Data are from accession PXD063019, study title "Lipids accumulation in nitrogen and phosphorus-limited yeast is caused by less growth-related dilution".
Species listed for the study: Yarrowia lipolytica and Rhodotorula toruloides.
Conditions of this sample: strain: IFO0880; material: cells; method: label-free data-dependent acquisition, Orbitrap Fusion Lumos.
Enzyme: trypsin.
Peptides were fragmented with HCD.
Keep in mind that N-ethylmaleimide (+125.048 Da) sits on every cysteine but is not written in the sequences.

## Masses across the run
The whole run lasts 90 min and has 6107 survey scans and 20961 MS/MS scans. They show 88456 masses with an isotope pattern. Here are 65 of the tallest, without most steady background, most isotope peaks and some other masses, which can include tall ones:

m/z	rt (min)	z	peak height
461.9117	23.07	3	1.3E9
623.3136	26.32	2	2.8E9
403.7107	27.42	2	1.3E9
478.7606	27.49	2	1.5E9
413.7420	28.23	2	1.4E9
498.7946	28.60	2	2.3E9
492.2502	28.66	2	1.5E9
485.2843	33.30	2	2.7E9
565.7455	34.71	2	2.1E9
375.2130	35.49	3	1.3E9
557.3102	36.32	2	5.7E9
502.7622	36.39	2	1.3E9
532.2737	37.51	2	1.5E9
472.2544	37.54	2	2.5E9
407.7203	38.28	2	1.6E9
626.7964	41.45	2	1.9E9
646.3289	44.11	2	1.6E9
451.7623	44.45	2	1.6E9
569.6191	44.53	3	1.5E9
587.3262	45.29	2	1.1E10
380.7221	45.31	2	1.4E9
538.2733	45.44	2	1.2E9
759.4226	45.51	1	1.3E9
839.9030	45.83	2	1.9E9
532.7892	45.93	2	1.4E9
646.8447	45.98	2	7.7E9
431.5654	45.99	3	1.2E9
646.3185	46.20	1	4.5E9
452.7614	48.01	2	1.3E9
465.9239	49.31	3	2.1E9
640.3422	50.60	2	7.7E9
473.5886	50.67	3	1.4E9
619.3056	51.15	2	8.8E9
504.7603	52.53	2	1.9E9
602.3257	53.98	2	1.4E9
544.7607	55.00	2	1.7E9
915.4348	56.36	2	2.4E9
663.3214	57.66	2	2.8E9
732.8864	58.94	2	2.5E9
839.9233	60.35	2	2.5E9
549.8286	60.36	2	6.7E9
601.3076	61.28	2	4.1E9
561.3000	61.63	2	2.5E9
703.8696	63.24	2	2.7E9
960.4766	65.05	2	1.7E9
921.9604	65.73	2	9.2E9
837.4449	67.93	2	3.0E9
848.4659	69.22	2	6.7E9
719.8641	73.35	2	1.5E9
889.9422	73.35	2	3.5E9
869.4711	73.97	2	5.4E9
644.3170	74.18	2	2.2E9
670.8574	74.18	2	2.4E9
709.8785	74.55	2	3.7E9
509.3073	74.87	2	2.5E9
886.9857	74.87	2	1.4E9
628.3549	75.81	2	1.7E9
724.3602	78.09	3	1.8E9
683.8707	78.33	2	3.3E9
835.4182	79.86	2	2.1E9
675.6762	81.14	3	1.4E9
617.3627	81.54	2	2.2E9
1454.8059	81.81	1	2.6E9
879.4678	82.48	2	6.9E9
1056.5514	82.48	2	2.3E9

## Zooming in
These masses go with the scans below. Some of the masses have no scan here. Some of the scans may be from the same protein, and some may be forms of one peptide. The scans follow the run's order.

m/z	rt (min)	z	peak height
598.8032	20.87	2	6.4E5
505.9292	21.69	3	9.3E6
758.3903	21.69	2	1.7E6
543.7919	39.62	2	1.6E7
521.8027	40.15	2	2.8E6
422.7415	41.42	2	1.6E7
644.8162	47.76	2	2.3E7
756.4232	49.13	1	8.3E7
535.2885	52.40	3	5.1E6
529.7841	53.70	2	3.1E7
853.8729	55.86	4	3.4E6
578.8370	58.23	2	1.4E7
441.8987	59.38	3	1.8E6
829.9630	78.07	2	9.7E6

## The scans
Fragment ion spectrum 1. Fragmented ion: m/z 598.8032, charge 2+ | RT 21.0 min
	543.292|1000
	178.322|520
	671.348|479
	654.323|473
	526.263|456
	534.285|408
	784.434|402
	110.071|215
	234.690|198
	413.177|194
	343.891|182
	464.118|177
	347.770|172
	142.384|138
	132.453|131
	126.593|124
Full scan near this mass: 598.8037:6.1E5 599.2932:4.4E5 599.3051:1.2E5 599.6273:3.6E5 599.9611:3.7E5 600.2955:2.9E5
Interpretation: TGADGLRYSTR
Reliability: 0.35
From: GDP-Man:alpha-1,3-mannosyltransferase, glycosyltransferase family 69 protein (Rt10032_c04g1812, A0A511KCT8), if the peptide is right
Labelled peaks:
671.35,b_7
654.32,b_7-NH3
526.26,y_4

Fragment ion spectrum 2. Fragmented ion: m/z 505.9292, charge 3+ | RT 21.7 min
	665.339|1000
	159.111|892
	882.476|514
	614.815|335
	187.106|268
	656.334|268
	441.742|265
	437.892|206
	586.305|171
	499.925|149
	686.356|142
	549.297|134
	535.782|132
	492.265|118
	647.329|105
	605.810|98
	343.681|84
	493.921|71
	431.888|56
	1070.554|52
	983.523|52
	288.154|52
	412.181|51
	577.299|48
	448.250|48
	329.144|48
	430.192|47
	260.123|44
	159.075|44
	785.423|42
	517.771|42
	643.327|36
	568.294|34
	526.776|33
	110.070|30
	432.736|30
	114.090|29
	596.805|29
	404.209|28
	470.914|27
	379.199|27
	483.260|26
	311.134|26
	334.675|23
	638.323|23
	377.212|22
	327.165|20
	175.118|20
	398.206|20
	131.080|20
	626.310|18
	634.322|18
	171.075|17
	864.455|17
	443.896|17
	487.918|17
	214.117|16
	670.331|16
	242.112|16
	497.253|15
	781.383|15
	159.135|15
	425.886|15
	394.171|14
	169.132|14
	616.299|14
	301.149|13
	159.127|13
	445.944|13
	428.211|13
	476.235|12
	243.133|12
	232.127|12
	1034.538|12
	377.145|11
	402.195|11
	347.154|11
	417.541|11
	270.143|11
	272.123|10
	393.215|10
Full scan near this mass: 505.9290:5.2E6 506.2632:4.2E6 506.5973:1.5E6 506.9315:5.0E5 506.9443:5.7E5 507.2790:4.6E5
Interpretation: SVTGTSTPVHTATTR
Reliability: 0.99
From: BY PROTMAP: gi|342319354|gb|EGU11303.1| Fatty acid synthase [Rhodotorula glutinis ATCC 204091] (FGENESH: predicted gene_1.266, A0A0K3C7H0)
Labelled peaks:
665.34,y_13^2+
159.11,a_2
882.48,y_8
614.82,y_12^2+
187.11,b_2
656.33,y_13-H2O^2+
441.74,y_8^2+
586.31,y_11^2+
499.93,prec-H2O^3+
686.36,y_6
549.30,y_5
535.78,y_10^2+
492.27,y_9^2+
605.81,y_12-H2O^2+
343.68,y_6^2+
1070.55,y_10
983.52,y_9
288.15,b_3
577.30,y_11-H2O^2+
448.25,y_4
260.12,int TGT
159.08,int TG
785.42,y_7
526.78,y_10-H2O^2+
110.07,H immonium
432.74,y_8-H2O^2+
483.26,y_9-H2O^2+
334.68,y_6-H2O^2+
377.21,y_3
327.17,b_4-H2O
175.12,y_1
131.08,int TG-CO
443.90,y_13^3+
242.11,int TGT-H2O
428.21,b_5-H2O
347.15,int TGTS
270.14,b_3-H2O
393.22,y_7^2+

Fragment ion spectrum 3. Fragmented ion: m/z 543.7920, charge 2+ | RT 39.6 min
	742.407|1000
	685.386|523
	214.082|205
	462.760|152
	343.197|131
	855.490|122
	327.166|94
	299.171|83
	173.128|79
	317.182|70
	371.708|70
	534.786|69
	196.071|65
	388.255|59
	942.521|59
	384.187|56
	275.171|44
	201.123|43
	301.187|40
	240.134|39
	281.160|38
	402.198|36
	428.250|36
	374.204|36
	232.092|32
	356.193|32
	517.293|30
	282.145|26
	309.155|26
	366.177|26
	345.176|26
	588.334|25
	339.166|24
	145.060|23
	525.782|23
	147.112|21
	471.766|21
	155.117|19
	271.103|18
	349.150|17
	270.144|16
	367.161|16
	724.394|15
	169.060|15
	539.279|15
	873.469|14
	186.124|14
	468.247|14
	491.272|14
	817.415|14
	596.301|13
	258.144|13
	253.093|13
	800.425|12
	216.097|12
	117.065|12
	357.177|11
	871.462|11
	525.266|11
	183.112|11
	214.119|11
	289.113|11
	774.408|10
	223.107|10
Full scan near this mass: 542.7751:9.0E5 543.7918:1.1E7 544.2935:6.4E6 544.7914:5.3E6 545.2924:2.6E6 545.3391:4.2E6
Interpretation: GSSLGPAELGAK
Reliability: 0.99
From: BY PROTMAP: gi|342319354|gb|EGU11303.1| Fatty acid synthase [Rhodotorula glutinis ATCC 204091] (FGENESH: predicted gene_1.266, A0A0K3C7H0)
Labelled peaks:
742.41,y_8
685.39,y_7
214.08,b_3-H2O
462.76,y_10-H2O^2+
343.20,y_7^2+
855.49,y_9
327.17,b_4-H2O
317.18,a_4
371.71,y_8^2+
534.79,prec-H2O^2+
388.26,y_4
942.52,y_10
384.19,b_5-H2O
275.17,y_3
201.12,y_2-NH3
402.20,b_5
428.25,y_9^2+
374.20,a_5
232.09,b_3
517.29,y_5
345.18,b_4
588.33,y_6
145.06,b_2
147.11,y_1
471.77,y_10^2+
724.39,y_8-H2O
539.28,int PAELGA
468.25,int PAELG
258.14,y_3-NH3
117.07,a_2

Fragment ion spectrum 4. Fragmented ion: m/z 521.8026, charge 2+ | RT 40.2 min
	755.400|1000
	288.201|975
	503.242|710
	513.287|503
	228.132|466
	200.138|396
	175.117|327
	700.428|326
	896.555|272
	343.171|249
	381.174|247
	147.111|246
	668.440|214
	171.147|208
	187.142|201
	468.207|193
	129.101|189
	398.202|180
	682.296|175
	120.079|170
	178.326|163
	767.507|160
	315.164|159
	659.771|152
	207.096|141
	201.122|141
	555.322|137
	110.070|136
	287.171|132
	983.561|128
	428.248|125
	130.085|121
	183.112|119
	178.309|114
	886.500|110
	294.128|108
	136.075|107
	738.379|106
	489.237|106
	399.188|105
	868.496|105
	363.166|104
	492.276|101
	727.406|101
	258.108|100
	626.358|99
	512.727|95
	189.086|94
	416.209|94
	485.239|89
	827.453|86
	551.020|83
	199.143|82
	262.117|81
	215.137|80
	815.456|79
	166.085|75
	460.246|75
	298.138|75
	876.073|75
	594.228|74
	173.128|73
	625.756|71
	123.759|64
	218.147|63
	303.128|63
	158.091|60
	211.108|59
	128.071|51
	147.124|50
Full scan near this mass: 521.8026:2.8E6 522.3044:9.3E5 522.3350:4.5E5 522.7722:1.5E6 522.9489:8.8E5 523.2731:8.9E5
Interpretation: RADIVAELR
Reliability: 0.95
From: DNA topoisomerase 2 (FGENESH: predicted gene_6.11, A0A0K3CE66)
Labelled peaks:
755.40,b_7
288.20,y_2
513.29,prec-NH3^2+
175.12,y_1
700.43,y_6
343.17,b_3
555.32,b_5
886.50,y_8
738.38,b_7-NH3
868.50,b_8
727.41,a_7
626.36,b_6
815.46,y_7
158.09,y_1-NH3

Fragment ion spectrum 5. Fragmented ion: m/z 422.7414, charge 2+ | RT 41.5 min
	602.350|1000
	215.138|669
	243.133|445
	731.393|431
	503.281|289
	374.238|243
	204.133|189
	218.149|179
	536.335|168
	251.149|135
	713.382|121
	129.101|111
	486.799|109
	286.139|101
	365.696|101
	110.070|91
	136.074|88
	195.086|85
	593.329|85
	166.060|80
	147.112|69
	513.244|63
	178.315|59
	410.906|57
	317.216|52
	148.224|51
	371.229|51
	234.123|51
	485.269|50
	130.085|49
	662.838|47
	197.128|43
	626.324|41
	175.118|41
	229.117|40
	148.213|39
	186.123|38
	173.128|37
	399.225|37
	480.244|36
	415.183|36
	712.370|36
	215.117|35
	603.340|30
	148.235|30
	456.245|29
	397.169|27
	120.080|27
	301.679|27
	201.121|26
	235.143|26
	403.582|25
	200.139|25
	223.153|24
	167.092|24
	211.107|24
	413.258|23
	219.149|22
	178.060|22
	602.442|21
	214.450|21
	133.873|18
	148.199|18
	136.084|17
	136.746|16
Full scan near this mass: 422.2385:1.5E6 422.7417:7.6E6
Interpretation: LEVEGLGK
Reliability: 0.99
From: BY PROTMAP: gi|342319354|gb|EGU11303.1| Fatty acid synthase [Rhodotorula glutinis ATCC 204091] (FGENESH: predicted gene_1.266, A0A0K3C7H0)
Labelled peaks:
602.35,y_6
215.14,a_2
243.13,b_2
731.39,y_7
503.28,y_5
374.24,y_4
204.13,y_2
713.38,y_7-H2O
129.10,y_1-H2O
286.14,int VEG
147.11,y_1
317.22,y_3
485.27,y_5-H2O
130.09,y_1-NH3
229.12,int EV
186.12,y_2-H2O
399.23,int VEGL
415.18,int EVEG
301.68,y_6^2+
201.12,int EV-CO
211.11,int EV-H2O

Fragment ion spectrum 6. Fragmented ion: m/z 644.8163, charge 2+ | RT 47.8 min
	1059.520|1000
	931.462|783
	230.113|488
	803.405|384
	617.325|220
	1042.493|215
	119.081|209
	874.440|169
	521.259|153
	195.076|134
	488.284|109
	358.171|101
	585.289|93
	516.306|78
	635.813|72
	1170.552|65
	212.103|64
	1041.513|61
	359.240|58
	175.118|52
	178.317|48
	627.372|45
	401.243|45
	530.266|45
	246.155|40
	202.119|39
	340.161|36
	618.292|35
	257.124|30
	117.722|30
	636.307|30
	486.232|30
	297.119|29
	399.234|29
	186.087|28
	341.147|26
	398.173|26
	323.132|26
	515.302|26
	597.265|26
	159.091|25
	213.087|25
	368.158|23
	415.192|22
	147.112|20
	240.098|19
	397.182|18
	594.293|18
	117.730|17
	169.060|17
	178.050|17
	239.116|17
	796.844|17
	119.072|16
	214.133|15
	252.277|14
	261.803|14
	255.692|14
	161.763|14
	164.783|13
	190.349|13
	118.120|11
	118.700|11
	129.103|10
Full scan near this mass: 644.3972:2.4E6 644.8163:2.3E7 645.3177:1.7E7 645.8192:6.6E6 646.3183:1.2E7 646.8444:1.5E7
Interpretation: TQQGAWEELAR
Reliability: 0.99
From: Regulator of chromosome condensation 1/beta-lactamase-inhibitor protein II (AAT19DRAFT_12322, A0A2T0AFZ0)
Labelled peaks:
1059.52,y_9
931.46,y_8
230.11,b_2
803.41,y_6
617.33,y_5
1042.49,y_9-NH3
874.44,y_7
521.26,y_9-H2O^2+
488.28,y_4
358.17,b_3
585.29,y_10-H2O^2+
635.81,prec-H2O^2+
1170.55,y_10-NH3
212.10,b_2-H2O
1041.51,y_9-H2O
359.24,y_3
175.12,y_1
530.27,y_9^2+
246.16,y_2
202.12,a_2
340.16,b_3-H2O
257.12,int QQ
636.31,prec-NH3^2+
486.23,b_5
186.09,int QG
341.15,b_3-NH3
159.09,W immonium
213.09,b_2-NH3
415.19,b_4
397.18,b_4-H2O
594.29,y_10^2+

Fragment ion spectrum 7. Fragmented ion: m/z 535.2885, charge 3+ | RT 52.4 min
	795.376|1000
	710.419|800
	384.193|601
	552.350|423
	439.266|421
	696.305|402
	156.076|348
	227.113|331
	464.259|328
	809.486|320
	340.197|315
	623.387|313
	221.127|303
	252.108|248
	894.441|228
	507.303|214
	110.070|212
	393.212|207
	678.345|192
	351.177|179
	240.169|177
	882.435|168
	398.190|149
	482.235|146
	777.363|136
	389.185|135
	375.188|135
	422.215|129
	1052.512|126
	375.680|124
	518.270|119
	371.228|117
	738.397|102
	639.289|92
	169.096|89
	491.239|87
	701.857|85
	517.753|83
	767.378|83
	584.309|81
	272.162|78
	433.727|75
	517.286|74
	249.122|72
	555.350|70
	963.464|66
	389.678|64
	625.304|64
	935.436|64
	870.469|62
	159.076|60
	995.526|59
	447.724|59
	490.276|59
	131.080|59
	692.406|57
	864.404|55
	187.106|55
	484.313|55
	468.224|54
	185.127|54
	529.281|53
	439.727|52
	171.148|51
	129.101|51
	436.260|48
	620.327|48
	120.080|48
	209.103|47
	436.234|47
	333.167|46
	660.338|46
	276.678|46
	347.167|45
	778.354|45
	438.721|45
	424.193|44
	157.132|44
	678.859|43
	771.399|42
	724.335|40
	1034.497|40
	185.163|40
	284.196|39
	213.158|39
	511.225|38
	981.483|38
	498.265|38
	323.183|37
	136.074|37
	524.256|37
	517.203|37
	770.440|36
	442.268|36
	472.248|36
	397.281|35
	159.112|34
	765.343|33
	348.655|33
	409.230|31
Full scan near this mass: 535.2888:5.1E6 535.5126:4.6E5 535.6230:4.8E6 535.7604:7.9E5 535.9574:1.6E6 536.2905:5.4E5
Interpretation: GATGHSQGVVSALVIAH
Reliability: 0.99
From: BY PROTMAP: gi|342319354|gb|EGU11303.1| Fatty acid synthase [Rhodotorula glutinis ATCC 204091] (FGENESH: predicted gene_1.266, A0A0K3C7H0)
Labelled peaks:
795.38,b_9
710.42,y_7
552.35,y_5
439.27,y_4
696.31,b_8
156.08,y_1
227.11,y_2
809.49,y_8
340.20,y_3
623.39,y_6
894.44,b_10
110.07,H immonium
398.19,b_9^2+
482.24,b_11-H2O^2+
777.36,b_9-H2O
389.19,b_9-H2O^2+
1052.51,b_12
371.23,int VSAL
738.40,y_15^2+
639.29,b_7
169.10,int VS-H2O
491.24,b_11^2+
517.75,b_12-H2O^2+
767.38,a_9
272.16,int SAL
963.46,b_11-H2O
389.68,b_9-NH3^2+
159.08,int TG
447.72,b_10^2+
131.08,int TG-CO
692.41,y_7-H2O
187.11,int VS
185.13,int AL
529.28,prec-H2O^3+
209.10,y_2-H2O
276.68,y_5^2+
778.35,b_9-NH3
438.72,b_10-H2O^2+
424.19,b_5
157.13,int AL-CO
1034.50,b_12-H2O
185.16,int LV-CO
284.20,int ALV
213.16,int LV
511.23,b_6
397.28,int ALVI
159.11,int VS-CO
348.66,b_8^2+

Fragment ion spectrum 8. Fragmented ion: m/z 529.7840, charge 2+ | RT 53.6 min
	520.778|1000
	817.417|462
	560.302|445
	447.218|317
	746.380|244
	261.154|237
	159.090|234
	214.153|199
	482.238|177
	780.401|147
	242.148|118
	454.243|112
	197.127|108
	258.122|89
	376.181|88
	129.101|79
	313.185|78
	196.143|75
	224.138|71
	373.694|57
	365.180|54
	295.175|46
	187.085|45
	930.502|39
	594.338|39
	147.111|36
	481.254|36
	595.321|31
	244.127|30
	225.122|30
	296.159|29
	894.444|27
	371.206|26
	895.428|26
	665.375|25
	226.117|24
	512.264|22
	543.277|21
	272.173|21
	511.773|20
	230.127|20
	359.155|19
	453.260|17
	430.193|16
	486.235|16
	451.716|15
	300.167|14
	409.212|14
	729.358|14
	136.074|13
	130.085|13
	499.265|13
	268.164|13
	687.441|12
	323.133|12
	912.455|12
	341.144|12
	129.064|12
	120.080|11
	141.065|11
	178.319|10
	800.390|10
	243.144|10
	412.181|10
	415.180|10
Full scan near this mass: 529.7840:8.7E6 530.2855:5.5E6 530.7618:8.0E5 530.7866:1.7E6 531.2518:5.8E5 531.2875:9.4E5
Interpretation: QLAWLADNK
Reliability: 0.99
From: BY PROTMAP: gi|342319354|gb|EGU11303.1| Fatty acid synthase [Rhodotorula glutinis ATCC 204091] (FGENESH: predicted gene_1.266, A0A0K3C7H0)
Labelled peaks:
520.78,prec-H2O^2+
817.42,y_7
560.30,y_5
447.22,y_4
746.38,y_6
261.15,y_2
159.09,W immonium
214.15,a_2
482.24,b_4-NH3
780.40,b_7-H2O
242.15,b_2
258.12,int AW
376.18,y_3
129.10,y_1-H2O
313.19,b_3
224.14,b_2-H2O
373.69,y_6^2+
365.18,y_6-NH3^2+
295.18,b_3-H2O
930.50,y_8
594.34,b_5-H2O
147.11,y_1
481.25,b_4-H2O
595.32,b_5-NH3
244.13,y_2-NH3
225.12,b_2-NH3
296.16,b_3-NH3
894.44,b_8-H2O
371.21,int LAW
895.43,b_8-NH3
665.38,b_6-H2O
543.28,y_5-NH3
230.13,int AW-CO
359.16,y_3-NH3
430.19,y_4-NH3
486.24,int WLAD
409.21,y_7^2+
729.36,y_6-NH3
130.09,y_1-NH3
499.27,b_4
912.46,b_8
800.39,y_7-NH3
243.14,y_2-H2O

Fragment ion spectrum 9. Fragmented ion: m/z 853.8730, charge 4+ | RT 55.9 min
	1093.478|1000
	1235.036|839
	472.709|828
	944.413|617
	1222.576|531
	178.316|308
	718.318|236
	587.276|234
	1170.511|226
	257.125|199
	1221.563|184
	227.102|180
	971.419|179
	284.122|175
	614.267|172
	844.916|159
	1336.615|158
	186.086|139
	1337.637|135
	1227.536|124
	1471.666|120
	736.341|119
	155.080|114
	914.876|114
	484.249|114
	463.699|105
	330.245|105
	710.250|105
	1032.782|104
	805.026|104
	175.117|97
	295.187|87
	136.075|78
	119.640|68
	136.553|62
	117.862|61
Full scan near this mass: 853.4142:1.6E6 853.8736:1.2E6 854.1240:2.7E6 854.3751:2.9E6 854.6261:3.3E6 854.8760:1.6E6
Interpretation: TGSASADGHAYDAAGSQSGHLPFPGEPEMEAPDR
Reliability: 0.90
From: BY PROTMAP: gi|342319870|gb|EGU11815.1| Proteophosphoglycan ppg4 [Rhodotorula glutinis ATCC 204091] (FGENESH: predicted gene_3.269, A0A0K3CBE7)
Labelled peaks:
1093.48,b_23^2+
1235.04,b_26^2+
472.71,y_8^2+
944.41,y_8
718.32,y_6
587.28,y_5
1170.51,b_25^2+
227.10,int EP
971.42,b_21^2+
284.12,int PGE
614.27,y_11^2+
1227.54,y_11
155.08,int PG
914.88,b_20^2+
1032.78,y_30^3+
175.12,y_1
136.08,Y immonium

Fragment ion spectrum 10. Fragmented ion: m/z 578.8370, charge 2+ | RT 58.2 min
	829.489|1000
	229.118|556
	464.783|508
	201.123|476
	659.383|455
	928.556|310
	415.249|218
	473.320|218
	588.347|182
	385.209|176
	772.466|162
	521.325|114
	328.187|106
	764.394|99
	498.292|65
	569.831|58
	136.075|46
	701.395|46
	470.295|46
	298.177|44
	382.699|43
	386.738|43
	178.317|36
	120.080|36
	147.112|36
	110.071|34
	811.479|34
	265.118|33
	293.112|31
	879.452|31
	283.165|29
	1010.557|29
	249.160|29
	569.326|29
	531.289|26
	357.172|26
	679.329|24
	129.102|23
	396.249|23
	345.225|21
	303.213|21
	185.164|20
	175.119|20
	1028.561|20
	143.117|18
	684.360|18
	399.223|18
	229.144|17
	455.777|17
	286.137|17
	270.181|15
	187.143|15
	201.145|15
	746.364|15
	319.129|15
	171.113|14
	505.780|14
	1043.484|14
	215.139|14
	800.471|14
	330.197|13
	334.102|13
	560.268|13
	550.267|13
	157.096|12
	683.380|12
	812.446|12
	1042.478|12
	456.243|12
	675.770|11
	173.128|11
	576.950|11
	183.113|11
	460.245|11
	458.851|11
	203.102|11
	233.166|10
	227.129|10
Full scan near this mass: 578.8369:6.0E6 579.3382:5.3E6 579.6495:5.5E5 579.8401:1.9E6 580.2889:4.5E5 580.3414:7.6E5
Interpretation: DLVGLADGLRK
Reliability: 0.99
From: BY PROTMAP: gi|342319354|gb|EGU11303.1| Fatty acid synthase [Rhodotorula glutinis ATCC 204091] (FGENESH: predicted gene_1.266, A0A0K3C7H0)
Labelled peaks:
829.49,y_8
229.12,b_2
464.78,y_9^2+
201.12,a_2
659.38,y_6
928.56,y_9
415.25,y_8^2+
473.32,y_4
588.35,y_5
385.21,b_4
772.47,y_7
521.33,y_10^2+
328.19,b_3
498.29,b_5
569.83,prec-H2O^2+
470.30,a_5
386.74,y_7^2+
147.11,y_1
811.48,y_8-H2O
1010.56,b_10
569.33,b_6
129.10,y_1-H2O
303.21,y_2
143.12,int GL-CO
684.36,b_7
455.78,y_9-H2O^2+
286.14,int DGL
270.18,int LVG
171.11,int GL
505.78,b_10^2+
330.20,y_6^2+
157.10,int VG

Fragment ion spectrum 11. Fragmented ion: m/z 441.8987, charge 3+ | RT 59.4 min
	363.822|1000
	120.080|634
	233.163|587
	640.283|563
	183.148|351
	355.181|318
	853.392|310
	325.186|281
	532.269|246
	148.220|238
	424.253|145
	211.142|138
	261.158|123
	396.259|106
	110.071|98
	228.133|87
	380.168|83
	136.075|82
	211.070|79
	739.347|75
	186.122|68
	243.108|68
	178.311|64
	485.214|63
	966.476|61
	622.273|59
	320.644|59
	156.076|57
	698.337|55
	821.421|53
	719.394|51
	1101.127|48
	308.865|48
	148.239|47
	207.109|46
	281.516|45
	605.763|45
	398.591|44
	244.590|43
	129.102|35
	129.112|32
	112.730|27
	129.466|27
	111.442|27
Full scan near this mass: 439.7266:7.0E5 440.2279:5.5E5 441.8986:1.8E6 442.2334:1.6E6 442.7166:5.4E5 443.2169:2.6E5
Interpretation: FLPINVPYHSH
Reliability: 0.99
From: BY PROTMAP: gi|342319354|gb|EGU11303.1| Fatty acid synthase [Rhodotorula glutinis ATCC 204091] (FGENESH: predicted gene_1.266, A0A0K3C7H0)
Labelled peaks:
120.08,F immonium
233.16,a_2
640.28,y_5
183.15,int LP-CO
355.18,y_9^3+
853.39,y_7
325.19,int PIN
532.27,y_9^2+
424.25,int PINV
211.14,int LP
261.16,b_2
110.07,H immonium
228.13,int IN
380.17,y_3
136.08,Y immonium
739.35,y_6
243.11,y_2
485.21,int PYHS
966.48,y_8
622.27,y_5-H2O
320.64,y_5^2+
156.08,y_1

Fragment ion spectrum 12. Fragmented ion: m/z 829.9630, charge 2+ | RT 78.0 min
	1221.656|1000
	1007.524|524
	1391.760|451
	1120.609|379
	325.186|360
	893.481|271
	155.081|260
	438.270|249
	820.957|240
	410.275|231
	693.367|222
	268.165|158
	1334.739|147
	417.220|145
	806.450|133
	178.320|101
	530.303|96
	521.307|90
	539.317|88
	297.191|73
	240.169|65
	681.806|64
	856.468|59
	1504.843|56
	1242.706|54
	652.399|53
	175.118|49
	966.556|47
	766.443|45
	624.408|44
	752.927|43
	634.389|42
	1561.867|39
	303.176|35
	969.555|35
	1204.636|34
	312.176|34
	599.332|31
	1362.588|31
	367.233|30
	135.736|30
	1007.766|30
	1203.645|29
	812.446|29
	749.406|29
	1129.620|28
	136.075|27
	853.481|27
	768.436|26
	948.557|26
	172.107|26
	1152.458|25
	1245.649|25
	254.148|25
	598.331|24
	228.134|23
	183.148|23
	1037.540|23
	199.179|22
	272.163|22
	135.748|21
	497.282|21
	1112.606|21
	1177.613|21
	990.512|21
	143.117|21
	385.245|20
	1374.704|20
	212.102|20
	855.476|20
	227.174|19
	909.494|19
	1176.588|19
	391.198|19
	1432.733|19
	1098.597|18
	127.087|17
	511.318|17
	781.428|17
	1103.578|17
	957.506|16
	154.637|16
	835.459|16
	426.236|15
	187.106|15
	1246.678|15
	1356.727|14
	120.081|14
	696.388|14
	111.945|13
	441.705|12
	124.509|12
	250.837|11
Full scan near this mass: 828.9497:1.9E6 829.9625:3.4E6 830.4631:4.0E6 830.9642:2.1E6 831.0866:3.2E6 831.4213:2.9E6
Interpretation: PGIGITLNSLYINQR
Reliability: 0.99
From: BY PROTMAP: gi|342319354|gb|EGU11303.1| Fatty acid synthase [Rhodotorula glutinis ATCC 204091] (FGENESH: predicted gene_1.266, A0A0K3C7H0)
Labelled peaks:
1221.66,y_10
1007.52,y_8
1391.76,y_12
1120.61,y_9
325.19,b_4
893.48,y_7
155.08,b_2
438.27,b_5
820.96,prec-H2O^2+
410.28,a_5
693.37,y_5
268.17,b_3
1334.74,y_11
417.22,y_3
806.45,y_6
530.30,y_4
521.31,b_6-H2O
539.32,b_6
297.19,a_4
240.17,a_3
1504.84,y_13
1242.71,b_12
652.40,b_7
175.12,y_1
966.56,b_10
766.44,b_8
624.41,a_7
752.93,y_13^2+
634.39,b_7-H2O
1561.87,y_14
303.18,y_2
1204.64,y_10-NH3
1203.65,y_10-H2O
1129.62,b_11
136.08,Y immonium
853.48,b_9
948.56,b_10-H2O
228.13,int LN
385.25,int IGIT
391.20,int YIN
127.09,a_2
1103.58,y_9-NH3
835.46,b_9-H2O
696.39,y_12^2+

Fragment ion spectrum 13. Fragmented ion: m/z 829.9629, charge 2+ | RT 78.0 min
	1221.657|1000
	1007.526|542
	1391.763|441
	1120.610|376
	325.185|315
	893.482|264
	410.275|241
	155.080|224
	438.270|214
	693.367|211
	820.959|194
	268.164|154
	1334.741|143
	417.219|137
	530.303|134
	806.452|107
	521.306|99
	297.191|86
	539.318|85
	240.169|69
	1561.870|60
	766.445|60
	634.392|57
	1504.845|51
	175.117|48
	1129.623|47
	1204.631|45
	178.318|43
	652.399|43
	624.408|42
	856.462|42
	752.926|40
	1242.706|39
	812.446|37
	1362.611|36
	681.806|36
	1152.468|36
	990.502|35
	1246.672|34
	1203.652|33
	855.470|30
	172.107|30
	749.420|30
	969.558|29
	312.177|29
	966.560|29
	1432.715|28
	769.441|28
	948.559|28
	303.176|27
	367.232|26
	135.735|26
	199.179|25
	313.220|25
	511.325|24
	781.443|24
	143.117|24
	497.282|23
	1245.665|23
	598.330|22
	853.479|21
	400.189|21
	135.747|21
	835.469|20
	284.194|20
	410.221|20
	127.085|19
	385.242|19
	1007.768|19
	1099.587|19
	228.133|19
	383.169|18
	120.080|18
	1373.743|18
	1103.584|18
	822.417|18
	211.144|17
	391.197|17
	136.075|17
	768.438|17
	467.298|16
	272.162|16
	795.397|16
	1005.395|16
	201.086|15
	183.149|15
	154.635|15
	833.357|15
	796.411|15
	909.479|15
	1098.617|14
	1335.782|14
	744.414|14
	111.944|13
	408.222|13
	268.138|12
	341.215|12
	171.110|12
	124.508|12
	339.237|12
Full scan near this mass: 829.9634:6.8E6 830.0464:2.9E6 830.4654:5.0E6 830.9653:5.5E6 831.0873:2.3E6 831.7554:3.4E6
The same precursor as scan 12 and at about the same time. The peaks in common include that scan's y_8, y_9, y_10, y_11, y_12, y_13, y_13^2+ and y_14.
Interpretation: PGIGITLNSLYINQR
Reliability: 0.99
From: BY PROTMAP: gi|342319354|gb|EGU11303.1| Fatty acid synthase [Rhodotorula glutinis ATCC 204091] (FGENESH: predicted gene_1.266, A0A0K3C7H0)
Labelled peaks:
1221.66,y_10
1007.53,y_8
1391.76,y_12
1120.61,y_9
325.19,b_4
893.48,y_7
410.28,a_5
155.08,b_2
438.27,b_5
693.37,y_5
820.96,prec-H2O^2+
268.16,b_3
1334.74,y_11
417.22,y_3
530.30,y_4
806.45,y_6
521.31,b_6-H2O
297.19,a_4
539.32,b_6
240.17,a_3
1561.87,y_14
766.45,b_8
634.39,b_7-H2O
1504.85,y_13
175.12,y_1
1129.62,b_11
1204.63,y_10-NH3
652.40,b_7
624.41,a_7
752.93,y_13^2+
1242.71,b_12
990.50,y_8-NH3
1203.65,y_10-H2O
749.42,b_8-NH3
966.56,b_10
303.18,y_2
511.33,a_6
781.44,y_14^2+
853.48,b_9
400.19,y_3-NH3
835.47,b_9-H2O
284.19,int IGI
127.09,a_2
385.24,int IGIT
228.13,int LN
1373.74,y_12-H2O
1103.58,y_9-NH3
391.20,int YIN
136.08,Y immonium
272.16,int GIT
744.41,y_13-NH3^2+
341.22,int GIGI

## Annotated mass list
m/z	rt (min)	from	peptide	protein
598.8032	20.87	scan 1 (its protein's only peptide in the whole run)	TGADGLRYSTR (only a guess)	GDP-Man:alpha-1,3-mannosyltransferase, glycosyltransferase family 69 protein (A0A511KCT8), if the peptide is right (rests on one peptide)
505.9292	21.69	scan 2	SVTGTSTPVHTATTR	BY PROTMAP: gi|342319354|gb|EGU11303.1| Fatty acid synthase [Rhodotorula glutinis ATCC 204091] (A0A0K3C7H0)
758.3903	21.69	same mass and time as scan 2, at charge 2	SVTGTSTPVHTATTR	BY PROTMAP: gi|342319354|gb|EGU11303.1| Fatty acid synthase [Rhodotorula glutinis ATCC 204091] (A0A0K3C7H0)
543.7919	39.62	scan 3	GSSLGPAELGAK	BY PROTMAP: gi|342319354|gb|EGU11303.1| Fatty acid synthase [Rhodotorula glutinis ATCC 204091] (A0A0K3C7H0)
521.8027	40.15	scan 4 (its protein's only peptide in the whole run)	RADIVAELR	DNA topoisomerase 2 (A0A0K3CE66) (rests on one peptide)
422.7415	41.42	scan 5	LEVEGLGK	BY PROTMAP: gi|342319354|gb|EGU11303.1| Fatty acid synthase [Rhodotorula glutinis ATCC 204091] (A0A0K3C7H0)
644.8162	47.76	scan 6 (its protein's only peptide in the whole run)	TQQGAWEELAR	Regulator of chromosome condensation 1/beta-lactamase-inhibitor protein II (A0A2T0AFZ0) (rests on one peptide)
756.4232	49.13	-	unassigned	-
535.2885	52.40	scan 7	GATGHSQGVVSALVIAH	BY PROTMAP: gi|342319354|gb|EGU11303.1| Fatty acid synthase [Rhodotorula glutinis ATCC 204091] (A0A0K3C7H0)
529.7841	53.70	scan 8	QLAWLADNK	BY PROTMAP: gi|342319354|gb|EGU11303.1| Fatty acid synthase [Rhodotorula glutinis ATCC 204091] (A0A0K3C7H0)
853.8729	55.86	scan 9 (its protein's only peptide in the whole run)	TGSASADGHAYDAAGSQSGHLPFPGEPEMEAPDR	BY PROTMAP: gi|342319870|gb|EGU11815.1| Proteophosphoglycan ppg4 [Rhodotorula glutinis ATCC 204091] (A0A0K3CBE7) (rests on one peptide)
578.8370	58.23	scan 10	DLVGLADGLRK	BY PROTMAP: gi|342319354|gb|EGU11303.1| Fatty acid synthase [Rhodotorula glutinis ATCC 204091] (A0A0K3C7H0)
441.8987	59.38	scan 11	FLPINVPYHSH	BY PROTMAP: gi|342319354|gb|EGU11303.1| Fatty acid synthase [Rhodotorula glutinis ATCC 204091] (A0A0K3C7H0)
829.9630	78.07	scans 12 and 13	PGIGITLNSLYINQR	BY PROTMAP: gi|342319354|gb|EGU11303.1| Fatty acid synthase [Rhodotorula glutinis ATCC 204091] (A0A0K3C7H0)

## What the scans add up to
- Scans 2, 3, 5, 7, 8, 10, 11, 12 and 13: 8 peptides of BY PROTMAP: gi|342319354|gb|EGU11303.1| Fatty acid synthase [Rhodotorula glutinis ATCC 204091] (FGENESH: predicted gene_1.266, A0A0K3C7H0). These scans cover residues 44-58, 199-206, 325-336, 339-355, 467-477, 502-512, 724-738 and 965-973 of its 1302 residues.